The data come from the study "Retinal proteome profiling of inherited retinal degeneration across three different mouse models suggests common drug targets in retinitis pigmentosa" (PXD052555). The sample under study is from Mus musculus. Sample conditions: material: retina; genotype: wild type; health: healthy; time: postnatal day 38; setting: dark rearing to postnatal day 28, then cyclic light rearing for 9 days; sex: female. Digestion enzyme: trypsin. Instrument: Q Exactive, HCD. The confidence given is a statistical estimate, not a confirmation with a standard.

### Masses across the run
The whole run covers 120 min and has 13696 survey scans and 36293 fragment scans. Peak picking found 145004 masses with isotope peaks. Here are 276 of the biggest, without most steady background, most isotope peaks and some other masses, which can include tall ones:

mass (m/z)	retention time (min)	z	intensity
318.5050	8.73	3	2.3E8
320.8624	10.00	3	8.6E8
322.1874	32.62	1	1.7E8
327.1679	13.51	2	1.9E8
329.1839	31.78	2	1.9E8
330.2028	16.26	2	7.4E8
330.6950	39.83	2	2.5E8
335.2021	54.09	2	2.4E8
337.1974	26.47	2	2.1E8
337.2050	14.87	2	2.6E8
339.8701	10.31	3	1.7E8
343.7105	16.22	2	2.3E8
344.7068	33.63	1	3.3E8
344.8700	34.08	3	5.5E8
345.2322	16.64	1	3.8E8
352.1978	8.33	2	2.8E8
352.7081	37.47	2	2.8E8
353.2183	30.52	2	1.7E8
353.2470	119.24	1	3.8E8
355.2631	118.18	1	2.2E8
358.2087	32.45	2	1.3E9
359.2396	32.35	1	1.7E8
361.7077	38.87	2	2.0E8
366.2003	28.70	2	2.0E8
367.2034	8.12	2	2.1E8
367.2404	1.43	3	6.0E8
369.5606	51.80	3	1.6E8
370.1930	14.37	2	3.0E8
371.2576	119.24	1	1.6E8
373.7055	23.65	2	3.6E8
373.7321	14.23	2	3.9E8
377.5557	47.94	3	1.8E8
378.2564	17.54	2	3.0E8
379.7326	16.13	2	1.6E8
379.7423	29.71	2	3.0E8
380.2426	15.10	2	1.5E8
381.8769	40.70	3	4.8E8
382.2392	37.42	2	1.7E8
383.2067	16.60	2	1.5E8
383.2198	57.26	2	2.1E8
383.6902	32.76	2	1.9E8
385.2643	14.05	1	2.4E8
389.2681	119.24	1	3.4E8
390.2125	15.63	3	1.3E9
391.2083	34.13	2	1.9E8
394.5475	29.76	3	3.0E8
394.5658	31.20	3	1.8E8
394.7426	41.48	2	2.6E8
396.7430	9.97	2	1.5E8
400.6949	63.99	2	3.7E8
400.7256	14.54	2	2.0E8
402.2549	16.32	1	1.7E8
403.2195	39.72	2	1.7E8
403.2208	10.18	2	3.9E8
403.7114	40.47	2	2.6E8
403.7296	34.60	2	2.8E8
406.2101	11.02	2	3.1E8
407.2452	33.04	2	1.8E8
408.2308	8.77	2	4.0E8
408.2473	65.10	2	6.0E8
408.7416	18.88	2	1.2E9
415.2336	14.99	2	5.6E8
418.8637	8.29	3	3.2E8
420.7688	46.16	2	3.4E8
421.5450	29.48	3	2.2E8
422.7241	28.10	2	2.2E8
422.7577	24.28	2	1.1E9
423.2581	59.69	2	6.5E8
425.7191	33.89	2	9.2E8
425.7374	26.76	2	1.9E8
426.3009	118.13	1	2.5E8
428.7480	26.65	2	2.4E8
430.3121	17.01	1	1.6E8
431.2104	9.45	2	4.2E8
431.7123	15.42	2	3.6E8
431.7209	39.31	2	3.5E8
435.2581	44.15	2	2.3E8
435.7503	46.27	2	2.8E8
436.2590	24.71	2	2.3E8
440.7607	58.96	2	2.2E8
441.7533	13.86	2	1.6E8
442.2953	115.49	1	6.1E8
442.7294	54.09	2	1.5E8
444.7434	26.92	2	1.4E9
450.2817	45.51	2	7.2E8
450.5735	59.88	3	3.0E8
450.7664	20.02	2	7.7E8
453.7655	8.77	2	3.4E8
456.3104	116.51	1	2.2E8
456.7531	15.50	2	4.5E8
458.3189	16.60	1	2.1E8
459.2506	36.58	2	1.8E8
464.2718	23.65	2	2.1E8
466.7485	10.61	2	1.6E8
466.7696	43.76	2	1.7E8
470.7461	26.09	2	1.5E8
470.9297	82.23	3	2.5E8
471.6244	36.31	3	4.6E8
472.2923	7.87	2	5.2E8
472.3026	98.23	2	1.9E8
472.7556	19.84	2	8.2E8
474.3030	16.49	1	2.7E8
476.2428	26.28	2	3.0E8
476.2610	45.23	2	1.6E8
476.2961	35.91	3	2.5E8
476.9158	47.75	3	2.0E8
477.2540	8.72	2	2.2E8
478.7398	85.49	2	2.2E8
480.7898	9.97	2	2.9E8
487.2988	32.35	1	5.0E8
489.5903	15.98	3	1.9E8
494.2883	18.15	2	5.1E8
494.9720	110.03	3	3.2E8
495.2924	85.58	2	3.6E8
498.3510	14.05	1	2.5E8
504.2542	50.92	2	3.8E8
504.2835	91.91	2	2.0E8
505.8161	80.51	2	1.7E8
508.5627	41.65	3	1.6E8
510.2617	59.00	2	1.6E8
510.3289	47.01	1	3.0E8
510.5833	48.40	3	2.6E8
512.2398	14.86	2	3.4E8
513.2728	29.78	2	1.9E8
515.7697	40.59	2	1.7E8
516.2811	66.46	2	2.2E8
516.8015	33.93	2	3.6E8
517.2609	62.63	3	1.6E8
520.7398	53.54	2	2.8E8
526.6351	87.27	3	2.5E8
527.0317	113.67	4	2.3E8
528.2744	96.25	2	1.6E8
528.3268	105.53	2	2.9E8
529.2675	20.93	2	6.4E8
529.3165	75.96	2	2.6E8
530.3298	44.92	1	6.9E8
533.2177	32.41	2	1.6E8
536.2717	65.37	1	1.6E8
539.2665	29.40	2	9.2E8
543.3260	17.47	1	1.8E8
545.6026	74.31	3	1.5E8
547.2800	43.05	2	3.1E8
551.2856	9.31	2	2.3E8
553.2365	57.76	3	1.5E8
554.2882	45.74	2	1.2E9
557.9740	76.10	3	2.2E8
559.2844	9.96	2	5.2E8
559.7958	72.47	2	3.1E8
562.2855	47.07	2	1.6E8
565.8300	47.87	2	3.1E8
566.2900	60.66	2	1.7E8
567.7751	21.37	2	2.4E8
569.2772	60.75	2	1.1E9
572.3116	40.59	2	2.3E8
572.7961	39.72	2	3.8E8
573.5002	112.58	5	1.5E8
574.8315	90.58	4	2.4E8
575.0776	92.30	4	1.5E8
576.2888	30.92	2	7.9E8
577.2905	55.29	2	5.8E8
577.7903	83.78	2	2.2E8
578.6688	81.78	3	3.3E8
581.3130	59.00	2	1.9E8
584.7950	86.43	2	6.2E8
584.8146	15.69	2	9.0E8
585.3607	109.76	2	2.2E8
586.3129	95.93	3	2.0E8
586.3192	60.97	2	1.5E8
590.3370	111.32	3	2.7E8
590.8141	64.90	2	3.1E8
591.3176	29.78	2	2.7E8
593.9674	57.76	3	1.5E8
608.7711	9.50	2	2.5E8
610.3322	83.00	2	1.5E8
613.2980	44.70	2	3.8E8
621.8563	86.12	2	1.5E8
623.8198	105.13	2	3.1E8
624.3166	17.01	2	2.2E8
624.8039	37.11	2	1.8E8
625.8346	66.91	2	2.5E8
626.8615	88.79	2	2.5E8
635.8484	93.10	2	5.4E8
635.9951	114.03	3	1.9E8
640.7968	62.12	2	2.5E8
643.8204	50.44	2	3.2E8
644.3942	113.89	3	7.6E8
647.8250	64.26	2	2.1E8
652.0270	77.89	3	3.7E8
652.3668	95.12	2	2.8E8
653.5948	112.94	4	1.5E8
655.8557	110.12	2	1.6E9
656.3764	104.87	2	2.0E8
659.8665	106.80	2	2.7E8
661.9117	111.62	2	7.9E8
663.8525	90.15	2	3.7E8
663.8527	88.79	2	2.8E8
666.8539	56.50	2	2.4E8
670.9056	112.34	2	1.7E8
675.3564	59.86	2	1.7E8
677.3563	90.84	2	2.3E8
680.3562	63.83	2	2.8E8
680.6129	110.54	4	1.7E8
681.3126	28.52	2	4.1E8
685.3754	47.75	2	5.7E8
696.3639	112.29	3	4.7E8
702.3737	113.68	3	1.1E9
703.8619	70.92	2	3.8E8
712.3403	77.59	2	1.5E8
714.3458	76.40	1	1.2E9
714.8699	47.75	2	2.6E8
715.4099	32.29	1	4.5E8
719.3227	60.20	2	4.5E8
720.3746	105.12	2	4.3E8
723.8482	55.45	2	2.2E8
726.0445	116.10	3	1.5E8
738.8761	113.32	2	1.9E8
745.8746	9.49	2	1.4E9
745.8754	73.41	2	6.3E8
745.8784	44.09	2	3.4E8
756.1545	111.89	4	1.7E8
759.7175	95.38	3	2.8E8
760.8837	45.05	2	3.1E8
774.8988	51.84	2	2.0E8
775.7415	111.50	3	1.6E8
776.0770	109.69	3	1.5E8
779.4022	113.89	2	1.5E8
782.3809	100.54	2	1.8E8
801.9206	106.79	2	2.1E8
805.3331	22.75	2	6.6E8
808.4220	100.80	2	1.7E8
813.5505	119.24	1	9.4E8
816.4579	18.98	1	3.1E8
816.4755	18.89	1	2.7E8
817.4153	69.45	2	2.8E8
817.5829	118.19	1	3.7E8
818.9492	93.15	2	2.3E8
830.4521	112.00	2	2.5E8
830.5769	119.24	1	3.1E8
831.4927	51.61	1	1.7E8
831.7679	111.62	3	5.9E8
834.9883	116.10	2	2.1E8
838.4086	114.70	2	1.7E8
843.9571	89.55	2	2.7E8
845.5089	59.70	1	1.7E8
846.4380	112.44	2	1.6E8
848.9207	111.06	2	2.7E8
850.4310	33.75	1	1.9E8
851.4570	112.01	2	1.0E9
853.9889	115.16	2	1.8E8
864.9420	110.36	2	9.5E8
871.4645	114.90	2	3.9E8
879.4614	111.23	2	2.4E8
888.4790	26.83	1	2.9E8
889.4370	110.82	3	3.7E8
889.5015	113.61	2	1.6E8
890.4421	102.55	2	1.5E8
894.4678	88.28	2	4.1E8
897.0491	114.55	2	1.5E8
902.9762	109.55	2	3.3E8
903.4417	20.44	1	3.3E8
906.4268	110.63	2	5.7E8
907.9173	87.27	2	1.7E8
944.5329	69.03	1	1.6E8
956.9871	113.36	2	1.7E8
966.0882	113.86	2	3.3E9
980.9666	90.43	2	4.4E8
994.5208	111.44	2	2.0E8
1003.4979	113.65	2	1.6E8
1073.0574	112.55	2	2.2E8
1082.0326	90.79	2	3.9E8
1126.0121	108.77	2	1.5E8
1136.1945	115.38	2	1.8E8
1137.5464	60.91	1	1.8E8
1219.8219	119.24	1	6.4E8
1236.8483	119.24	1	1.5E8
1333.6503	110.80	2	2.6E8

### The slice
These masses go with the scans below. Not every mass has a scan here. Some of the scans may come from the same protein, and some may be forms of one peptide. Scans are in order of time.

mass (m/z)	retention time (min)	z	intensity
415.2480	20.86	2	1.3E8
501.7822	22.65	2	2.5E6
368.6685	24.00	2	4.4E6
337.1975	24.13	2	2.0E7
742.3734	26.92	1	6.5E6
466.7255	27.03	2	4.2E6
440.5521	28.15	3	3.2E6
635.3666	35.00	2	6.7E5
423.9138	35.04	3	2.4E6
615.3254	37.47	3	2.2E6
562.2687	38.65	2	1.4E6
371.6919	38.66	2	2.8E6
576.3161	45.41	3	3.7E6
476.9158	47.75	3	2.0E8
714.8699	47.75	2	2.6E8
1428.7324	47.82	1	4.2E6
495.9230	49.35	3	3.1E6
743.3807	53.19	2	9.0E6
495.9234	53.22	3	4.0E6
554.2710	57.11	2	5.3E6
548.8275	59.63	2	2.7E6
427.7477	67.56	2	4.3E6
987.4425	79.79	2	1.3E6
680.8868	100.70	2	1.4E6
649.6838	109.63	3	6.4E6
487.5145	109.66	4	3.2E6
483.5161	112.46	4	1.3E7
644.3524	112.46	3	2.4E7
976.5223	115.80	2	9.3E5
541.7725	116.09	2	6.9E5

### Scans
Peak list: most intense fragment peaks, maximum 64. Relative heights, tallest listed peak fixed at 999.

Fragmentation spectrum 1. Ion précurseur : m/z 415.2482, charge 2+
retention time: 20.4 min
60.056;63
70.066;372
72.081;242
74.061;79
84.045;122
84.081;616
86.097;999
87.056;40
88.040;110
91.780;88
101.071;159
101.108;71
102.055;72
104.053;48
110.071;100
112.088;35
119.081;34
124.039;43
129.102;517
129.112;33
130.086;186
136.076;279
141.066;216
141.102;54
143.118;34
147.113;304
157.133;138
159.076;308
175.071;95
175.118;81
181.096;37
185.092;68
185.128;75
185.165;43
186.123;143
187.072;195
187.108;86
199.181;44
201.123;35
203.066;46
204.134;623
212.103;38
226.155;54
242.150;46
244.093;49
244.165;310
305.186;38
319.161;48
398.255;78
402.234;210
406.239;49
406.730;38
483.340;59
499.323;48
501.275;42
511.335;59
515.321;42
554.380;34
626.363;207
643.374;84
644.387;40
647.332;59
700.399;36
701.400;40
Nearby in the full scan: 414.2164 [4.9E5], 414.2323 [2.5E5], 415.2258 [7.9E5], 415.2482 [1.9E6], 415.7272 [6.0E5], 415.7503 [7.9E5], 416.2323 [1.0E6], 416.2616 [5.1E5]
Assignment: RGIALDGK
Certainty: fair, 65%
Alternative assignments: RGLALDGK [speculative, 30%]
I/L variants: identical fragment masses.
Source protein: S-arrestin (Sag, P20443) (or a close relative)
Fragment ions, taking the likeliest candidate:
147.113 y1
204.134 y2
319.161 y3
398.255 b4
511.335 b5
626.363 b6
129.102 y1-H2O
130.086 y1-NH3
186.123 y2-H2O
187.108 y2-NH3
129.112 a1
483.340 a5
406.239 prec-H2O++
242.150 int(GIA)
84.081 K-NH3 immonium
86.097 L/I immonium
88.040 D immonium
101.108 K immonium
112.088 R-NH3 immonium

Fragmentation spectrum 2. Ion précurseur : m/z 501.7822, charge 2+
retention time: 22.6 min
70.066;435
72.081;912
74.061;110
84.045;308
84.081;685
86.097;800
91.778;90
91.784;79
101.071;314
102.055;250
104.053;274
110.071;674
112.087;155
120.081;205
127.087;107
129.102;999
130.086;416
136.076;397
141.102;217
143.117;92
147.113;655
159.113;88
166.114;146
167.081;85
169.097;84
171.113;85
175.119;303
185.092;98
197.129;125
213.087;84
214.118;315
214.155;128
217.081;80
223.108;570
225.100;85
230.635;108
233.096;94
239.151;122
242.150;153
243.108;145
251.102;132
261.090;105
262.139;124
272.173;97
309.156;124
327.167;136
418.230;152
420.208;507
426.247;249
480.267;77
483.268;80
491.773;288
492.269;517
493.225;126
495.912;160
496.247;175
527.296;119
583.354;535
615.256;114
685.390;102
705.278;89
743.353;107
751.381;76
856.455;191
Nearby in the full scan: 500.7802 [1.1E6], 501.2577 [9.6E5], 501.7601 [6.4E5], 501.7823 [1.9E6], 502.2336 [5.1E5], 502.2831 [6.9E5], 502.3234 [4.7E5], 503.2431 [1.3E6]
Assignment: VRLVDTGDK
Certainty: tentative, 50%
Alternative assignments: none of these [tentative, 50%]
Source protein: Spectrin beta chain, non-erythrocytic 1 (Sptbn1, Q62261), if the peptide is right
Fragment ions:
147.113 y1
262.139 y2
420.208 y4
583.354 b5
856.455 b8
129.102 y1-H2O
130.086 y1-NH3
239.151 b2-NH3
72.081 V immonium
74.061 T immonium
84.081 K-NH3 immonium
86.097 L/I immonium
112.087 R-NH3 immonium

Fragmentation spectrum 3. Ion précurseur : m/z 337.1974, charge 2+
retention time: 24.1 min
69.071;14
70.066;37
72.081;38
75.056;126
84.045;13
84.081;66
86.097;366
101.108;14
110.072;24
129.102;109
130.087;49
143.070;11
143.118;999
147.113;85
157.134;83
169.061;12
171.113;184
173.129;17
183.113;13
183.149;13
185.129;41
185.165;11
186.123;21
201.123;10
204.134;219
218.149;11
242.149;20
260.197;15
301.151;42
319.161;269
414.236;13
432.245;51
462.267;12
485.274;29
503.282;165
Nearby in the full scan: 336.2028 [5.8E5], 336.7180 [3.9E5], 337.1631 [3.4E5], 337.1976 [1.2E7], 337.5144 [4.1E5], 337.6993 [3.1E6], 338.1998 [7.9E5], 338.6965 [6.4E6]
Assignment: GIALDGK
Certainty: fair, 65%
Alternative assignments: GLALDGK [speculative, 35%]
I/L variants: identical fragment masses.
Source protein: S-arrestin (Sag, P20443) (or a close relative)
Fragment ions, taking the likeliest candidate:
147.113 y1
204.134 y2
319.161 y3
432.245 y4
503.282 y5
171.113 b2
242.149 b3
129.102 y1-H2O
130.087 y1-NH3
186.123 y2-H2O
301.151 y3-H2O
414.236 y4-H2O
485.274 y5-H2O
143.118 a2
157.134 int(IA-CO)
185.129 int(IA)
84.081 K-NH3 immonium
86.097 L/I immonium
101.108 K immonium

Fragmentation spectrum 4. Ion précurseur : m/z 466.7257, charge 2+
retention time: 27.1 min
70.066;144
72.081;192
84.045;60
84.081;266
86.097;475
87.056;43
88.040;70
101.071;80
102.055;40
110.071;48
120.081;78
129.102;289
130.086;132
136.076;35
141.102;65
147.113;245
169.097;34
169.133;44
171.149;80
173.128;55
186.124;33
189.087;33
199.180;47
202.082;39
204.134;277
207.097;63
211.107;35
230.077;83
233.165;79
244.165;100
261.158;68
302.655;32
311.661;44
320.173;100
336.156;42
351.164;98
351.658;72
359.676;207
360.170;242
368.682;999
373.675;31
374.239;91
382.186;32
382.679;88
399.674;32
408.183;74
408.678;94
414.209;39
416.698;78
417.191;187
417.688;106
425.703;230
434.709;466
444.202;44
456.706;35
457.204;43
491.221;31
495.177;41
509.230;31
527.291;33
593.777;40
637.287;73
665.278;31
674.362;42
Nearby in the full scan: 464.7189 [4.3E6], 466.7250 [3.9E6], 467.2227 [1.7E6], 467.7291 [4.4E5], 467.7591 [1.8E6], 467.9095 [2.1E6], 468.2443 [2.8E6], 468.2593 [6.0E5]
Assignment: SASGPGGTGGGK
Certainty: tentative, 40%
Alternative assignments: none of these [tentative, 60%]
Source protein: Glycogen synthase kinase-3 alpha (Gsk3a, Q2NL51), if the peptide is right
Fragment ions:
147.113 y1
204.134 y2
261.158 y3
457.204 b6
129.102 y1-H2O
130.086 y1-NH3
186.124 y2-H2O
414.209 y11-H2O++
70.066 P immonium
84.081 K-NH3 immonium

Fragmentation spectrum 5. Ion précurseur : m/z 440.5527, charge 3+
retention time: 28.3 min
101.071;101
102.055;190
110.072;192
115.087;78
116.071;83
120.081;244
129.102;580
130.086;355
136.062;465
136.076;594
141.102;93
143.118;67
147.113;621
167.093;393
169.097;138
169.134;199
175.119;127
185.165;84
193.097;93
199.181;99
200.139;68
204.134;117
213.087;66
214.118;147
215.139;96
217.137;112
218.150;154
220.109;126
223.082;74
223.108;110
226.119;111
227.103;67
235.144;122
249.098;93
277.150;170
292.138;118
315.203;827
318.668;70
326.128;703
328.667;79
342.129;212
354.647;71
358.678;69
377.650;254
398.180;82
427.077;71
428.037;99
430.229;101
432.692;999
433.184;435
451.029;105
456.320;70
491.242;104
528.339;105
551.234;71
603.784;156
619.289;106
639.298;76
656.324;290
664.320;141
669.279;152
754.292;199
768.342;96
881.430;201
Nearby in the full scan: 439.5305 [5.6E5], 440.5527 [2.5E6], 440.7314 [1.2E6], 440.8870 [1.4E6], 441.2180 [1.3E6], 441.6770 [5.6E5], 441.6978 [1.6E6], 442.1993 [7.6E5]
Assignment: LMH(+57.02)PQPEDPAK
Certainty: tentative, 60%
Alternative assignments: (+57.02)-LMHPQPEDPAK [speculative, 10%]; none of these [speculative, 30%]
The peaks do not settle the modification site.
Source protein: S-arrestin (Sag, P20443), if the peptide is right
Fragment ions, taking the likeliest candidate:
147.113 y1
218.150 y2
315.203 y3
430.229 y4
656.324 y6
328.667 y6++
881.430 y8
603.784 y10++
220.109 b3++
664.320 b5
129.102 y1-H2O
130.086 y1-NH3
200.139 y2-H2O
639.298 y6-NH3
217.137 a2
342.129 int(PED)
101.071 Q immonium
102.055 E immonium
110.072 H immonium

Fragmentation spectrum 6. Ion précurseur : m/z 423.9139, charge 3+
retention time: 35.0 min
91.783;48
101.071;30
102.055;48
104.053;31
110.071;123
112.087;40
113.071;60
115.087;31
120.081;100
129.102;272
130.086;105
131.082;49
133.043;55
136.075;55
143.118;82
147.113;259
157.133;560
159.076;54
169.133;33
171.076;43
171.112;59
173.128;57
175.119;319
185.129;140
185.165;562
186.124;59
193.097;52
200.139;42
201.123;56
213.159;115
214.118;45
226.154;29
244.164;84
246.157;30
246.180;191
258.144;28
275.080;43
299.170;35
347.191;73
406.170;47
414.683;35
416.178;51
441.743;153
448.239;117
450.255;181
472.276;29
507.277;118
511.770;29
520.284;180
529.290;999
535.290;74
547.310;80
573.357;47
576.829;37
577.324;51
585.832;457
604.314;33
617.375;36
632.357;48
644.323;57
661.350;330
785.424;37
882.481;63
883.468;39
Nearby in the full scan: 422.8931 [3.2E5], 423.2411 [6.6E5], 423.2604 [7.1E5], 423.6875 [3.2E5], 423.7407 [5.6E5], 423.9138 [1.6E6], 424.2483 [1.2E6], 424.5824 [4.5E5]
Assignment: VLGTPTREQIR
Certainty: good, 90%
Source protein: Glycogen synthase kinase-3 alpha (Gsk3a, Q2NL51) (or a close relative)
Fragment ions:
175.119 y1
450.255 y7++
529.290 y9++
585.832 y10++
213.159 b2
785.424 y6-NH3
882.481 y7-NH3
441.743 y7-NH3++
520.284 y9-H2O++
576.829 y10-H2O++
577.324 y10-NH3++
185.165 a2
131.082 int(GT-CO)
143.118 int(LG-CO)
159.076 int(GT)
171.112 int(LG)
101.071 Q immonium
102.055 E immonium
112.087 R-NH3 immonium

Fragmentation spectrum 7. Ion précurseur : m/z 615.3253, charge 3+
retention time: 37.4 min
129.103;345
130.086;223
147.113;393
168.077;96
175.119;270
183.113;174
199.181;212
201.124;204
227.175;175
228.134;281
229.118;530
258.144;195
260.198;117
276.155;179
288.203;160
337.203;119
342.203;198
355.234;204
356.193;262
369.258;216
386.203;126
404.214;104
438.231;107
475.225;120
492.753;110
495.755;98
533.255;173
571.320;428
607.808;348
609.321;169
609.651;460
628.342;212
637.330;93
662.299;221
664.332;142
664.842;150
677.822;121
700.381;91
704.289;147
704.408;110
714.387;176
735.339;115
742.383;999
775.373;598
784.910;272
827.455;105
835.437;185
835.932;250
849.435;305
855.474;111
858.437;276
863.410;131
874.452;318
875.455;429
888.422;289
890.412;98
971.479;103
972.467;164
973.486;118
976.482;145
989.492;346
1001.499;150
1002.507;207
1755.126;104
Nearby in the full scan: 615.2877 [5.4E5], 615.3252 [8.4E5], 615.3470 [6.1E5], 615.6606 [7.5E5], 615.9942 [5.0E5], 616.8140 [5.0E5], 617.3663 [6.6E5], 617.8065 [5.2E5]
Assignment: RLVSDGNINSDRIQEK
Certainty: firm, 99%
Source protein: Spectrin beta chain, non-erythrocytic 1 (Sptbn1, Q62261)
Fragment ions:
147.113 y1
276.155 y2
404.214 y3
337.203 y5++
875.455 y7
438.231 y7++
989.492 y8
637.330 y11++
369.258 b3
571.320 b5
628.342 b6
742.383 b7
855.474 b8
664.332 b12++
784.910 b14++
849.435 b15++
129.103 y1-H2O
130.086 y1-NH3
258.144 y2-H2O
386.203 y3-H2O
858.437 y7-NH3
971.479 y8-H2O
972.467 y8-NH3
835.437 y15-H2O++
835.932 y15-NH3++
714.387 a7
609.321 prec-H2O+++
609.651 prec-NH3+++
228.134 int(NI)

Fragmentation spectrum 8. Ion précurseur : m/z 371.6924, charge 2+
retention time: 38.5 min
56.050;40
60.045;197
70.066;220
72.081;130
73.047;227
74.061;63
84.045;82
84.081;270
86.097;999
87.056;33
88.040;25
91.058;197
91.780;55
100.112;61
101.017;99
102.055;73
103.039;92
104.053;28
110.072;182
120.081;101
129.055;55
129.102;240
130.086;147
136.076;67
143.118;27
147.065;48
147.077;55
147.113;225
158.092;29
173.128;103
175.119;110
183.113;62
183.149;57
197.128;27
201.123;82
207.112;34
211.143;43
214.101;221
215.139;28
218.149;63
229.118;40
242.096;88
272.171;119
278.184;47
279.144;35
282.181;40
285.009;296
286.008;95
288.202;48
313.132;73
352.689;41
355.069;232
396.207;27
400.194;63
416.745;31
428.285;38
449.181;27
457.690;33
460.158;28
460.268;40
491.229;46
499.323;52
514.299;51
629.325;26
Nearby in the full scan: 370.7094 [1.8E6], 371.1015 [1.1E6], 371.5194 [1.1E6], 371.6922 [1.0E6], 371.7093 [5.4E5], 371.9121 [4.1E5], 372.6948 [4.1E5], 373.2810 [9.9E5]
Assignment: no reliable match

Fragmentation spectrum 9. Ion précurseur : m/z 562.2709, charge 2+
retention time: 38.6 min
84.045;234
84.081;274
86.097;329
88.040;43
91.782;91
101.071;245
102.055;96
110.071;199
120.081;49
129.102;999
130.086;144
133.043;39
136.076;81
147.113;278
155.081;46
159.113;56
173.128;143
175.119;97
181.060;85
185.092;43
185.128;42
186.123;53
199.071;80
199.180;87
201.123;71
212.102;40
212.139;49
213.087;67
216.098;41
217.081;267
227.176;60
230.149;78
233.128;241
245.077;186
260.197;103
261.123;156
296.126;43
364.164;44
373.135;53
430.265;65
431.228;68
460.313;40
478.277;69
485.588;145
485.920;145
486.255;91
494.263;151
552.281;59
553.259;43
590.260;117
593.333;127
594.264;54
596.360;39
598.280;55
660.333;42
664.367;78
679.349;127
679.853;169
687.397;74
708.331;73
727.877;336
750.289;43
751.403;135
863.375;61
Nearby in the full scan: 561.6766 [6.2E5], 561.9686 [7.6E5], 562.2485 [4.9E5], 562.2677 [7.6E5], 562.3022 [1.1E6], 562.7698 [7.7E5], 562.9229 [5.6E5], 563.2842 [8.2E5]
Assignment: DEQSAVSM(+15.99)LK
Certainty: firm, 99%
Source protein: Spectrin beta chain, non-erythrocytic 1 (Sptbn1, Q62261)
Fragment ions:
147.113 y1
260.197 y2
494.263 y4
593.333 y5
664.367 y6
751.403 y7
245.077 b2
373.135 b3
129.102 y1-H2O
130.086 y1-NH3
430.265 y4-CH4SO
431.228 y8-H2O++
88.040 a1
217.081 a2
553.259 prec-H2O++
84.045 E-H2O immonium
84.081 K-NH3 immonium
86.097 L/I immonium
101.071 Q immonium
102.055 E immonium

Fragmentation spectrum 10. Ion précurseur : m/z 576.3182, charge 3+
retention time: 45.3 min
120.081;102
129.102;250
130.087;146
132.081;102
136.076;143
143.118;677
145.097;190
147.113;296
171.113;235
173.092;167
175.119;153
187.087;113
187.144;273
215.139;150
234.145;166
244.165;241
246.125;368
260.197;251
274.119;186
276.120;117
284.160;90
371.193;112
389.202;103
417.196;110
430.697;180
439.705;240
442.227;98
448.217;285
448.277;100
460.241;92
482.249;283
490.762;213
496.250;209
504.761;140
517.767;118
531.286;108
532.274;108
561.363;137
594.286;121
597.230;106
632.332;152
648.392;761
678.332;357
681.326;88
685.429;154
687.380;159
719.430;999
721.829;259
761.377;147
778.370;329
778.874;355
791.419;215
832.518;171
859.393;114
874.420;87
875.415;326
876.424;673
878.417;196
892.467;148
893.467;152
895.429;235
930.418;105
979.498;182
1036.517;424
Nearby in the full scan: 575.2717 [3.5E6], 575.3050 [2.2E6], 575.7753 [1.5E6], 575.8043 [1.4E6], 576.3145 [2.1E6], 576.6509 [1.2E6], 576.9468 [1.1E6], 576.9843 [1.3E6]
Assignment: (+57.02)-IKHEDTNLASSTIIK
Certainty: tentative, 45%
Alternative assignments: IKH(+57.02)EDTNLASSTIIK [speculative, 25%]; none of these [speculative, 30%]
The peaks do not settle the modification site.
Source protein: S-arrestin (Sag, P20443), if the peptide is right
Fragment ions, taking the likeliest candidate:
147.113 y1
260.197 y2
187.144 y3++
561.363 y5
648.392 y6
719.430 y7
832.518 y8
171.113 b1
895.429 b7
448.217 b7++
504.761 b8++
129.102 y1-H2O
130.087 y1-NH3
439.705 b7-NH3++
496.250 b8-NH3++
143.118 a1
276.120 int(SST)
389.202 int(SSTI)

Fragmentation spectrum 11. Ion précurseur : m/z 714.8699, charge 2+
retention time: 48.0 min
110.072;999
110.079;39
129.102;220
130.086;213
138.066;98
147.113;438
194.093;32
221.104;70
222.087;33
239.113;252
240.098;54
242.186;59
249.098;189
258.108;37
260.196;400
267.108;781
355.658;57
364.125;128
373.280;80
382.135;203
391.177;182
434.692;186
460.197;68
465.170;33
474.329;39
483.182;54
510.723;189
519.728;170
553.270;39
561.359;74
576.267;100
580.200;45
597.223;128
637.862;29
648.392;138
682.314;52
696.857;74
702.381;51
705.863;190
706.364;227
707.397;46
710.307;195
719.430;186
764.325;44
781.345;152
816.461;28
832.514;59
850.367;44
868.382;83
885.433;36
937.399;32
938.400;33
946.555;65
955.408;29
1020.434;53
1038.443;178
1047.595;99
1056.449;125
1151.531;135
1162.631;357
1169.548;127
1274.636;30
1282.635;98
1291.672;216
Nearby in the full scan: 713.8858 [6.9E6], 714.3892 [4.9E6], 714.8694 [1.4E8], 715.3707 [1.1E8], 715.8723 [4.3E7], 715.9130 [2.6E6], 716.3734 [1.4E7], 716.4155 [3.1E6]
Assignment: HEDTNLASSTIIK
Certainty: firm, 99%
Source protein: S-arrestin (Sag, P20443)
Fragment ions:
147.113 y1
260.196 y2
373.280 y3
474.329 y4
561.359 y5
648.392 y6
719.430 y7
832.514 y8
946.555 y9
1047.595 y10
1162.631 y11
1291.672 y12
267.108 b2
382.135 b3
483.182 b4
597.223 b5
710.307 b6
355.658 b6++
781.345 b7
391.177 b7++
868.382 b8
434.692 b8++
955.408 b9
1056.449 b10
1169.548 b11
1282.635 b12
129.102 y1-H2O
130.086 y1-NH3
242.186 y2-H2O
1274.636 y12-NH3
249.098 b2-H2O
364.125 b3-H2O
465.170 b4-H2O
580.200 b5-NH3
764.325 b7-NH3
850.367 b8-H2O
937.399 b9-H2O
1038.443 b10-H2O
519.728 b10-H2O++
1151.531 b11-H2O
576.267 b11-H2O++
239.113 a2
682.314 a6
705.863 prec-H2O++
110.072 H immonium
706.364 prec-H2O++ isotope
938.400 b9-H2O isotope

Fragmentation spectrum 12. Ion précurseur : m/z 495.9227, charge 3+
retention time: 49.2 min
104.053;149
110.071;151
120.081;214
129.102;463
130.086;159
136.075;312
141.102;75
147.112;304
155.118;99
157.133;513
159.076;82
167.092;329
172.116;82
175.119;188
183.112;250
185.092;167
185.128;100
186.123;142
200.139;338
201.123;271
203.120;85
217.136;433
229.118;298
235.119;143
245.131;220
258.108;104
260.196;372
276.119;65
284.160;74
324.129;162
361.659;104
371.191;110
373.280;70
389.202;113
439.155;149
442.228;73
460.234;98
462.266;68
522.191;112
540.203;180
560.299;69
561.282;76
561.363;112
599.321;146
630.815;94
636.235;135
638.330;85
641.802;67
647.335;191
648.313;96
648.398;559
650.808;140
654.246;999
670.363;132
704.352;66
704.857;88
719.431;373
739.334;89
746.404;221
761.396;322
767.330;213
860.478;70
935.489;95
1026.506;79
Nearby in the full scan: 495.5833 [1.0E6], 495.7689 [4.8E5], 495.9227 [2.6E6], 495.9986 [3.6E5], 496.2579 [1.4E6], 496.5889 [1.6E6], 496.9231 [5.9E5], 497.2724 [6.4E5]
Relative to scan 11, this peptide measures about 57.02 Da heavier. Recurring here: scan 11's y1, y2, y3, y5 and y7. Moved by the same mass: that scan's b2 to 324.129, b3 to 439.155, b4 to 540.203, b5 to 654.246, b6 to 767.330.
Assignment: (+57.02)-HEDTNLASSTIIK
Certainty: tentative, 55%
Alternative assignments: H(+57.02)EDTNLASSTIIK [speculative, 15%]; none of these [speculative, 30%]
The peaks do not settle the modification site.
Source protein: S-arrestin (Sag, P20443), if the peptide is right
Fragment ions, taking the likeliest candidate:
147.112 y1
260.196 y2
373.280 y3
561.363 y5
719.431 y7
324.129 b2
439.155 b3
540.203 b4
654.246 b5
767.330 b6
129.102 y1-H2O
130.086 y1-NH3
522.191 b4-H2O
636.235 b5-H2O
167.092 a1
739.334 a6
258.108 int(SST-H2O)
276.119 int(SST)
389.202 int(SSTI)
110.071 H immonium

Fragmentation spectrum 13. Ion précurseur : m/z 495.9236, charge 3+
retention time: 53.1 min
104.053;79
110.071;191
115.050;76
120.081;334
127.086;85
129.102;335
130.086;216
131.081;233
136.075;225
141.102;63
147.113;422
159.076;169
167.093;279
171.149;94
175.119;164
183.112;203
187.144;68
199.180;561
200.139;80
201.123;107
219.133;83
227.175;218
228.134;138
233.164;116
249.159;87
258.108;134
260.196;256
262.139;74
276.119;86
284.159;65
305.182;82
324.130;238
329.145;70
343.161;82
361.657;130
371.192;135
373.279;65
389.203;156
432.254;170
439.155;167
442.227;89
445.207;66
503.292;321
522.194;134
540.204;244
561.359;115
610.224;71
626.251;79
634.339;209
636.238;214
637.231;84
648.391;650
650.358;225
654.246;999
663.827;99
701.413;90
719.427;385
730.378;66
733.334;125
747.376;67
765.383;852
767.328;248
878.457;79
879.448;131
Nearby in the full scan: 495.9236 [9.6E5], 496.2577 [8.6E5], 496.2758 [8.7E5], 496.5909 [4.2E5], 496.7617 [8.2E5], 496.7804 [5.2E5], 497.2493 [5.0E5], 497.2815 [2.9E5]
Against scan 11, the neutral mass is about 57.02 Da heavier. Recurring here: scan 11's y1, y2, y3, y5, y6 and y7. Shifted by that mass: scan 11's b2 to 324.130, b3 to 439.155, b4 to 540.204, b5 to 654.246, b6 to 767.328.
Assignment: (+57.02)-HEDTNLASSTIIK
Certainty: tentative, 55%
Alternative assignments: H(+57.02)EDTNLASSTIIK [speculative, 15%]; none of these [speculative, 30%]
The peaks do not settle the modification site.
Source protein: S-arrestin (Sag, P20443), if the peptide is right
Fragment ions, taking the likeliest candidate:
147.113 y1
260.196 y2
373.279 y3
187.144 y3++
561.359 y5
648.391 y6
719.427 y7
324.130 b2
439.155 b3
540.204 b4
654.246 b5
767.328 b6
129.102 y1-H2O
130.086 y1-NH3
701.413 y7-H2O
522.194 b4-H2O
636.238 b5-H2O
167.093 a1
626.251 a5
131.081 int(AS-CO)
159.076 int(AS)
199.180 int(II-CO)
200.139 int(NL-CO)
227.175 int(II)
228.134 int(NL)
258.108 int(SST-H2O)
276.119 int(SST)
389.203 int(SSTI)
110.071 H immonium

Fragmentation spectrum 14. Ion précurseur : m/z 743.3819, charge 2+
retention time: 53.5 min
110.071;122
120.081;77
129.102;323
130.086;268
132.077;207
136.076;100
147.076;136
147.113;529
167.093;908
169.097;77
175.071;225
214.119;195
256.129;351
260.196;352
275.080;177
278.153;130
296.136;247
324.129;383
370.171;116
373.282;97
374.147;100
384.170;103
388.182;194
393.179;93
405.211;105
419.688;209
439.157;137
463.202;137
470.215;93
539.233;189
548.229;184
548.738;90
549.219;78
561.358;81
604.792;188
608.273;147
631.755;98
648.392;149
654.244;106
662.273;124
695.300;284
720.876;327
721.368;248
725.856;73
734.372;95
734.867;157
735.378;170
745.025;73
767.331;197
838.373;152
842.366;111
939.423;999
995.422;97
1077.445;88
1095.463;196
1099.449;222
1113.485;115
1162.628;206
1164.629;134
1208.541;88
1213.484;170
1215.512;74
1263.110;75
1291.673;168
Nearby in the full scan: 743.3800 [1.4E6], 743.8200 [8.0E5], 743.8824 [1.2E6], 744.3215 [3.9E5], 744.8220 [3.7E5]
Against scan 11, this peptide measures about 57.02 Da heavier. Recurring here: that scan's y1, y2, y3, y5, y6, y11 and y12. Shifted by that mass, divided by the ion's charge: that scan's b2 to 324.129, b3 to 439.157, b5 to 654.244, b6 to 767.331, b6++ to 384.170.
Assignment: H(+57.02)EDTNLASSTIIK
Certainty: fair, 75%
Alternative assignments: (+57.02)-HEDTNLASSTIIK [speculative, 15%]
The peaks do not settle the modification site.
Source protein: S-arrestin (Sag, P20443)
Fragment ions, taking the likeliest candidate:
147.113 y1
260.196 y2
373.282 y3
561.358 y5
648.392 y6
1162.628 y11
1291.673 y12
324.129 b2
439.157 b3
654.244 b5
767.331 b6
384.170 b6++
838.373 b7
419.688 b7++
463.202 b8++
1113.485 b10
129.102 y1-H2O
130.086 y1-NH3
1095.463 b10-H2O
548.738 b10-NH3++
1208.541 b11-H2O
167.093 a1
296.136 a2
734.372 prec-H2O++
734.867 prec-NH3++
147.076 int(SS-CO)
175.071 int(SS)
110.071 H immonium

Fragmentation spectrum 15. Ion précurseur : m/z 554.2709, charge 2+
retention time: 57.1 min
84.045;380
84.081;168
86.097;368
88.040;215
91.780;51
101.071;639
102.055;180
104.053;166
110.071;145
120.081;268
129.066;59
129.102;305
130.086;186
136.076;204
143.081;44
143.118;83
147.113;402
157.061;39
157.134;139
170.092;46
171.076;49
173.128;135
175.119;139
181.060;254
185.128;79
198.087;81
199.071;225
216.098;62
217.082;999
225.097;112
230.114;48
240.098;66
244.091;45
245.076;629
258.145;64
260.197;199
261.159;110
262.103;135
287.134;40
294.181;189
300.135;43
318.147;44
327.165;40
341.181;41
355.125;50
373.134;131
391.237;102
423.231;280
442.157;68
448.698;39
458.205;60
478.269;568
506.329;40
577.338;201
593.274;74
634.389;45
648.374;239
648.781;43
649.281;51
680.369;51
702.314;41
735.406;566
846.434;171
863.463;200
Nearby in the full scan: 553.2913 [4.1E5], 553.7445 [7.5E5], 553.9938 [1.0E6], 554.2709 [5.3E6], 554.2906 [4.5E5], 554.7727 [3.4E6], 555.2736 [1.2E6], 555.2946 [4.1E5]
Against scan 9, this peptide measures about 16.00 Da lighter. Recurring here: scan 9's b2, b3, y1 and y2. Shifted by that mass: that scan's y4 to 478.269, y5 to 577.338, y6 to 648.374, y7 to 735.406.
Assignment: DEQSAVSMLK
Certainty: firm, 99%
Source protein: Spectrin beta chain, non-erythrocytic 1 (Sptbn1, Q62261)
Fragment ions:
147.113 y1
260.197 y2
391.237 y3
478.269 y4
577.338 y5
648.374 y6
735.406 y7
863.463 y8
245.076 b2
373.134 b3
129.102 y1-H2O
130.086 y1-NH3
846.434 y8-NH3
423.231 y8-H2O++
355.125 b3-H2O
442.157 b4-H2O
88.040 a1
217.082 a2
198.087 int(QS-H2O)
216.098 int(QS)
258.145 int(SAV)
287.134 int(QSA)
300.135 int(VSM-H2O)
318.147 int(VSM)
84.045 E-H2O immonium
84.081 K-NH3 immonium
86.097 L/I immonium
101.071 Q immonium
102.055 E immonium
104.053 M immonium

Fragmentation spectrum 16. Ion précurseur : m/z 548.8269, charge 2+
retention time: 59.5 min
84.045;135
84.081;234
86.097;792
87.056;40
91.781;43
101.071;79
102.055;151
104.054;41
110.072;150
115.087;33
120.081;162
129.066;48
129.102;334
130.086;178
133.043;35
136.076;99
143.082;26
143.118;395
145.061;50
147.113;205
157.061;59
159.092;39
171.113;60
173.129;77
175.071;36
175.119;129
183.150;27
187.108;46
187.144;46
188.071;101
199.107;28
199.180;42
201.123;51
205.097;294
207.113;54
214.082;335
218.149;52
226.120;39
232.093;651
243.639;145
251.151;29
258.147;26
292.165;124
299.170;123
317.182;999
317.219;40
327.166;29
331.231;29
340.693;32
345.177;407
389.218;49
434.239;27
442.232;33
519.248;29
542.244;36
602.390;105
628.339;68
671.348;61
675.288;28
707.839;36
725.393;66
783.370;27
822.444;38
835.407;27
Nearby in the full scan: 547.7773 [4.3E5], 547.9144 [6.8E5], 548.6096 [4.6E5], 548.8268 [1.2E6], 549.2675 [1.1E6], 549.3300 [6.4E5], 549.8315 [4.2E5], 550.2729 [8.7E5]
Assignment: SGSLHNLLKK
Certainty: good, 95%
Source protein: Uncharacterized protein (Vcf2, Q3TNN7)
Fragment ions:
147.113 y1
145.061 b2
232.093 b3
345.177 b4
822.444 b8
129.102 y1-H2O
130.086 y1-NH3
214.082 b3-H2O
327.166 b4-H2O
317.182 a4
84.081 K-NH3 immonium
86.097 L/I immonium
87.056 N immonium
110.072 H immonium

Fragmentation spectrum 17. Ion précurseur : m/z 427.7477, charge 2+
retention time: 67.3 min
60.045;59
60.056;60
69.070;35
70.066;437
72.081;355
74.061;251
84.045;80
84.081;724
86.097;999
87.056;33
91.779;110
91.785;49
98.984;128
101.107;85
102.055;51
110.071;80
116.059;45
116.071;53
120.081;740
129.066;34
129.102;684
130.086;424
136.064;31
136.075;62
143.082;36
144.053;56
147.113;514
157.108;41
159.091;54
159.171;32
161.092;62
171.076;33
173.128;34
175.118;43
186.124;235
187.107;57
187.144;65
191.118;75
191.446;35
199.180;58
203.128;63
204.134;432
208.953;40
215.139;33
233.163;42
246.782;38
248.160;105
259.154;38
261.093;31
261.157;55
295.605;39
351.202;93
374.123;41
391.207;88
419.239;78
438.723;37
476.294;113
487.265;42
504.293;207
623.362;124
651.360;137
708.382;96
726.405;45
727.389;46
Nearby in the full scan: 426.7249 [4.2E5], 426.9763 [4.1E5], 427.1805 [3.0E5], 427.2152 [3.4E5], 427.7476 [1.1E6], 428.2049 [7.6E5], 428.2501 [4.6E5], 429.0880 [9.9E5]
Assignment: RFSLFGK
Certainty: firm, 98%
Source protein: Spectrin beta chain, non-erythrocytic 1 (Sptbn1, Q62261) (or a close relative)
Fragment ions:
147.113 y1
204.134 y2
351.202 y3
391.207 b3
504.293 b4
651.360 b5
708.382 b6
129.102 y1-H2O
130.086 y1-NH3
186.124 y2-H2O
187.107 y2-NH3
487.265 b4-NH3
476.294 a4
623.362 a5
419.239 prec-NH3++
233.163 int(LF-CO)
261.157 int(LF)
60.045 S immonium
84.081 K-NH3 immonium
86.097 L/I immonium
101.107 K immonium
120.081 F immonium

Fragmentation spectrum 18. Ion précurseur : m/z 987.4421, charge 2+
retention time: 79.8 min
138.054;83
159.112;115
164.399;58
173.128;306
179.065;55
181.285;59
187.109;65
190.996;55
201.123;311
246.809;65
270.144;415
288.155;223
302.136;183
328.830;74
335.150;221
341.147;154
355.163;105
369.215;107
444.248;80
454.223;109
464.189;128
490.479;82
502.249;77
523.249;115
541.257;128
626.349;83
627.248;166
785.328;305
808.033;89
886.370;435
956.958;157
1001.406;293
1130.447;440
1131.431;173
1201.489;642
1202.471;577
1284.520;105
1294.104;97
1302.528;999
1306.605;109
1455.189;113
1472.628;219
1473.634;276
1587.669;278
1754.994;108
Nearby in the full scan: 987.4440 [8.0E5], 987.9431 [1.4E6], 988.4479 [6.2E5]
Assignment: SLSVDGLTAEDTGTYEC(+57.02)R
Certainty: firm, 99%
Source protein: Basigin (Bsg, P18572)
Fragment ions:
335.150 y2
464.189 y3
627.248 y4
785.328 y6
886.370 y7
1001.406 y8
1130.447 y9
1201.489 y10
1302.528 y11
1472.628 y13
1587.669 y14
201.123 b2
288.155 b3
502.249 b5
1284.520 y11-H2O
270.144 b3-H2O
369.215 b4-H2O
541.257 b6-H2O
173.128 a2
159.112 int(SV-CO)
187.109 int(SV)
302.136 int(SVD)
1473.634 y13 isotope

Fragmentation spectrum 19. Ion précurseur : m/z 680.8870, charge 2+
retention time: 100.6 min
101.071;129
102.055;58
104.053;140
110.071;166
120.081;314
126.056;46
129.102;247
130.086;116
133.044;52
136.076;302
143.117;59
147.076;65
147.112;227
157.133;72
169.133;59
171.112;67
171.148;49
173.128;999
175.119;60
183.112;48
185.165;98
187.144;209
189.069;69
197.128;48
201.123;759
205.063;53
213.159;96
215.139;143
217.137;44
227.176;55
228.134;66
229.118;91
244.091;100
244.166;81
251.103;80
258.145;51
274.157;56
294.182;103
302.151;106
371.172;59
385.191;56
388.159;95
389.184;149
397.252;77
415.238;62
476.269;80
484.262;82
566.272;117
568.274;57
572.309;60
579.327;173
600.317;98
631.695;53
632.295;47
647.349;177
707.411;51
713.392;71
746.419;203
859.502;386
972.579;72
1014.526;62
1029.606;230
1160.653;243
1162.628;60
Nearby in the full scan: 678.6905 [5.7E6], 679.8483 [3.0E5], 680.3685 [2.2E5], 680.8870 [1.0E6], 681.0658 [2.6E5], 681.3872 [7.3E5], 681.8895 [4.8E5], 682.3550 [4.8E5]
Assignment: TVMGILVSYHIK
Certainty: firm, 99%
Source protein: S-arrestin (Sag, P20443)
Fragment ions:
147.112 y1
397.252 y3
647.349 y5
746.419 y6
859.502 y7
972.579 y8
1029.606 y9
1160.653 y10
201.123 b2
389.184 b4
129.102 y1-H2O
130.086 y1-NH3
572.309 y10-NH3++
183.112 b2-H2O
371.172 b4-H2O
484.262 b5-H2O
173.128 a2
143.117 int(GI-CO)
171.112 int(GI)
185.165 int(LV-CO)
189.069 int(MG)
213.159 int(LV)
227.176 int(IL)
251.103 int(SY)
302.151 int(MGI)
388.159 int(SYH)
415.238 int(MGIL)
104.053 M immonium
110.071 H immonium
136.076 Y immonium

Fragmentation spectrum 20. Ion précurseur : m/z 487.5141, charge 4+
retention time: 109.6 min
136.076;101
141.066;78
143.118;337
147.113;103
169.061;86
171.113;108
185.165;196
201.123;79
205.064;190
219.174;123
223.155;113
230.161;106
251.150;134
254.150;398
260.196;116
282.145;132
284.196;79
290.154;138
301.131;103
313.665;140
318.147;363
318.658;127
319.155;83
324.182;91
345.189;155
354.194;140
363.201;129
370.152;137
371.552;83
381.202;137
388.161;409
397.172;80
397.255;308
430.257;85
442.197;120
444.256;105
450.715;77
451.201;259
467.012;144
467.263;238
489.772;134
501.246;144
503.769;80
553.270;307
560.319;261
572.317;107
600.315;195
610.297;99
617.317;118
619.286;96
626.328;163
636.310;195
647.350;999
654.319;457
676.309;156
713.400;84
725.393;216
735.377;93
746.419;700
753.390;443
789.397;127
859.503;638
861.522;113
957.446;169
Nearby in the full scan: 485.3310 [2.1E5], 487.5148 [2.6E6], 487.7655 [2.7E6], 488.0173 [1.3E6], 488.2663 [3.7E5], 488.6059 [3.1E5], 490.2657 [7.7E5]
Compared with scan 19, this peptide measures about 586.27 Da heavier. Recurring here: that scan's y1, y3, y5, y6 and y7.
Assignment: EGIDRTVM(+15.99)GILVSYHIK
Certainty: good, 90%
Source protein: S-arrestin (Sag, P20443)
Fragment ions:
147.113 y1
260.196 y2
397.255 y3
560.319 y4
647.350 y5
324.182 y5++
746.419 y6
859.503 y7
430.257 y7++
169.061 b2-H2O
282.145 b3-H2O
397.172 b4-H2O
553.270 b5-H2O
654.319 b6-H2O
753.390 b7-H2O
450.715 b8-H2O++
957.446 b9-H2O
143.118 int(GI-CO)
171.113 int(GI)
201.123 int(TV)
205.064 int(M(+15.99)G)
223.155 int(HI-CO)
251.150 int(HI)
284.196 int(GIL)
301.131 int(YH)
318.147 int(M(+15.99)GI)
370.152 int(SYH-H2O)
388.161 int(SYH)
501.246 int(SYHI)
136.076 Y immonium

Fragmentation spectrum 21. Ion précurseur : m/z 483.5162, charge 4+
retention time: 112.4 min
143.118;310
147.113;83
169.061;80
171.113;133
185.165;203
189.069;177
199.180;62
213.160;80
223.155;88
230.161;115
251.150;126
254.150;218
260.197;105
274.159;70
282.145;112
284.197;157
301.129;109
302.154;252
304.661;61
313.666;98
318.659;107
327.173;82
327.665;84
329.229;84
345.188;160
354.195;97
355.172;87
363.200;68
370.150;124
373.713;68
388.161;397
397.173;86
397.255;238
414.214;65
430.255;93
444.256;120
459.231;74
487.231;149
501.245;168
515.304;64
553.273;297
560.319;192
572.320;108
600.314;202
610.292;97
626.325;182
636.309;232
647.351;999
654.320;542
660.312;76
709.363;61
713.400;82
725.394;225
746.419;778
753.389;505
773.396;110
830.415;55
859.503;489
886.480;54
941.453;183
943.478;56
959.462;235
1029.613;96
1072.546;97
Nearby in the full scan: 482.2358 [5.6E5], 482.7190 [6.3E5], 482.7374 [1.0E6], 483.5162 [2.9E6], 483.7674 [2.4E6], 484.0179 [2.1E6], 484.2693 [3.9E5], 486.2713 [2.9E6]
Against scan 20, this peptide measures about 15.99 Da lighter. The peaks in common include that scan's y1, y2, y3, y4, y5, y6, y7 and y7++.
Assignment: EGIDRTVMGILVSYHIK
Certainty: firm, 99%
Source protein: S-arrestin (Sag, P20443)
Fragment ions:
147.113 y1
260.197 y2
397.255 y3
560.319 y4
647.351 y5
746.419 y6
373.713 y6++
859.503 y7
430.255 y7++
1029.613 y9
515.304 y9++
959.462 b9
1072.546 b10
572.320 y10-NH3++
169.061 b2-H2O
282.145 b3-H2O
397.173 b4-H2O
553.273 b5-H2O
654.320 b6-H2O
327.665 b6-H2O++
753.389 b7-H2O
941.453 b9-H2O
143.118 int(GI-CO)
171.113 int(GI)
185.165 int(LV-CO)
189.069 int(MG)
213.160 int(LV)
223.155 int(HI-CO)
251.150 int(HI)
284.197 int(GIL)
301.129 int(YH)
302.154 int(MGI)
370.150 int(SYH-H2O)
388.161 int(SYH)
414.214 int(YHI)
487.231 int(VSYH)
501.245 int(SYHI)

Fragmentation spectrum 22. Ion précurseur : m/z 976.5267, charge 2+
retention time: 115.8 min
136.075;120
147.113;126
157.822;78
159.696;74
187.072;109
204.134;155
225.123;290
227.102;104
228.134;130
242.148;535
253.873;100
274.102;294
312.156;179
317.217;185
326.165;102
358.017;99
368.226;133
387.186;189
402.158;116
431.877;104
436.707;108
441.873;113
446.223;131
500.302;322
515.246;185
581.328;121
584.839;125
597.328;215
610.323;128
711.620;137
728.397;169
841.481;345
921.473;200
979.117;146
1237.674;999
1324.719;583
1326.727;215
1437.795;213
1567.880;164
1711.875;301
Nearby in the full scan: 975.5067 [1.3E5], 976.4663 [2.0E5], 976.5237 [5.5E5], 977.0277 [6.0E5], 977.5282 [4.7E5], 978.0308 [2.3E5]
Assignment: LQSGELSPEAVLFTYLGK
Certainty: firm, 99%
Source protein: Fatty-acid amide hydrolase 1 (Faah, O08914)
Fragment ions:
147.113 y1
204.134 y2
317.217 y3
581.328 y5
728.397 y6
841.481 y7
1237.674 y11
1324.719 y12
1437.795 y13
242.148 b2
515.246 b5
225.123 b2-NH3
312.156 b3-NH3
610.323 b6-H2O
187.072 int(GE)
227.102 int(PE)
274.102 int(SGE)
387.186 int(SGEL)
402.158 int(QSGE)
136.075 Y immonium

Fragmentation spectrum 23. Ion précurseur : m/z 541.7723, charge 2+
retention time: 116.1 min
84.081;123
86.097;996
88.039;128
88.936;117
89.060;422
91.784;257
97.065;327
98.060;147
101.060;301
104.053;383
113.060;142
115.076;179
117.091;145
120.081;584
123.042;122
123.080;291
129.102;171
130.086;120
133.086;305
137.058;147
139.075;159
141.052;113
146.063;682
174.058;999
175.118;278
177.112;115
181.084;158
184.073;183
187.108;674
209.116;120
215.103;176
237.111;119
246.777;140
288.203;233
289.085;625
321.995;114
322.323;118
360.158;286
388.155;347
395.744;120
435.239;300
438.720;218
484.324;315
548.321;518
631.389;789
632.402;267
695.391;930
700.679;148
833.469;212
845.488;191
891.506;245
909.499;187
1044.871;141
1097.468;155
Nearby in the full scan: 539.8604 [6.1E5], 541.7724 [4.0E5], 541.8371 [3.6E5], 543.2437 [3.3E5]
Assignment: (+42.01)-MDVFLM(+15.99)IR
Certainty: firm, 99%
Source protein: Elongin-B (Elob, P62869)
Fragment ions:
175.118 y1
288.203 y2
435.239 y3
548.321 y4
695.391 y5
909.499 y7
174.058 b1
289.085 b2
388.155 b3
484.324 y4-CH4SO
631.389 y5-CH4SO
845.488 y7-CH4SO
146.063 a1
360.158 a3
187.108 int(DV-CO)
215.103 int(DV)
86.097 L/I immonium
88.039 D immonium
104.053 M immonium
120.081 F immonium

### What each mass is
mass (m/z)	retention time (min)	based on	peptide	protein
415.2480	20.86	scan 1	RGIALDGK (I or L uncertain)	Sag (or a close relative)
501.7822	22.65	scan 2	VRLVDTGDK (uncertain)	Sptbn1, if the peptide is right
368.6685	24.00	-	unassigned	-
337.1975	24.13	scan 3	GIALDGK (I or L uncertain)	Sag (or a close relative)
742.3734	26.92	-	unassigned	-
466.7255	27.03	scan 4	SASGPGGTGGGK (only a guess)	Gsk3a, if the peptide is right
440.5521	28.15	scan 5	LMH(+57.02)PQPEDPAK (uncertain)	Sag, if the peptide is right
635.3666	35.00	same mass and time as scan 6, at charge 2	VLGTPTREQIR	Gsk3a (or a close relative)
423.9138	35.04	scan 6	VLGTPTREQIR	Gsk3a (or a close relative)
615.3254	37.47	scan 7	RLVSDGNINSDRIQEK	Sptbn1
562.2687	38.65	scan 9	DEQSAVSM(+15.99)LK	Sptbn1
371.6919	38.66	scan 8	unassigned	-
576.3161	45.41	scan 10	(+57.02)-IKHEDTNLASSTIIK (only a guess)	Sag, if the peptide is right
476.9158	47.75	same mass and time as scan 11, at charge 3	HEDTNLASSTIIK	Sag
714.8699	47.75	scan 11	HEDTNLASSTIIK	Sag
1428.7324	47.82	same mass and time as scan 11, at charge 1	HEDTNLASSTIIK	Sag
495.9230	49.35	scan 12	(+57.02)-HEDTNLASSTIIK (uncertain)	Sag, if the peptide is right
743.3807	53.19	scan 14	H(+57.02)EDTNLASSTIIK (site uncertain)	Sag
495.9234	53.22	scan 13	(+57.02)-HEDTNLASSTIIK (uncertain)	Sag, if the peptide is right
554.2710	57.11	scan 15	DEQSAVSMLK	Sptbn1
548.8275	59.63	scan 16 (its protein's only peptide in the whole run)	SGSLHNLLKK	Vcf2 (rests on one peptide)
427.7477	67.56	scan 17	RFSLFGK	Sptbn1 (or a close relative)
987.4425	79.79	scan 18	SLSVDGLTAEDTGTYEC(+57.02)R	Bsg
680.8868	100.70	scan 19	TVMGILVSYHIK	Sag
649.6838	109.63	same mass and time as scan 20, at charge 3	EGIDRTVM(+15.99)GILVSYHIK	Sag
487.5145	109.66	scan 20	EGIDRTVM(+15.99)GILVSYHIK	Sag
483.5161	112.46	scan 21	EGIDRTVMGILVSYHIK	Sag
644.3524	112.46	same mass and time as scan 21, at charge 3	EGIDRTVMGILVSYHIK	Sag
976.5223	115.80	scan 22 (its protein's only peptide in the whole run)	LQSGELSPEAVLFTYLGK	Faah (rests on one peptide)
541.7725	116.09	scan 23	(+42.01)-MDVFLM(+15.99)IR	Elob

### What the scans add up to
- Scans 1, 3, 11, 14, 19, 20 and 21: 5 peptides of S-arrestin (Sag, P20443). These scans cover residues 292-299 and 302-331 of its 403 residues. 2 of the peptides could also come from a close relative. Scans 5, 10, 12 and 13 may belong here too.
- Scans 7, 9, 15 and 17: 3 peptides of Spectrin beta chain, non-erythrocytic 1 (Sptbn1, Q62261). These scans cover residues 1234-1249, 1623-1632 and 2355-2361 of its 2363 residues. 1 of the peptides could also come from a close relative. Scan 2 may belong here too.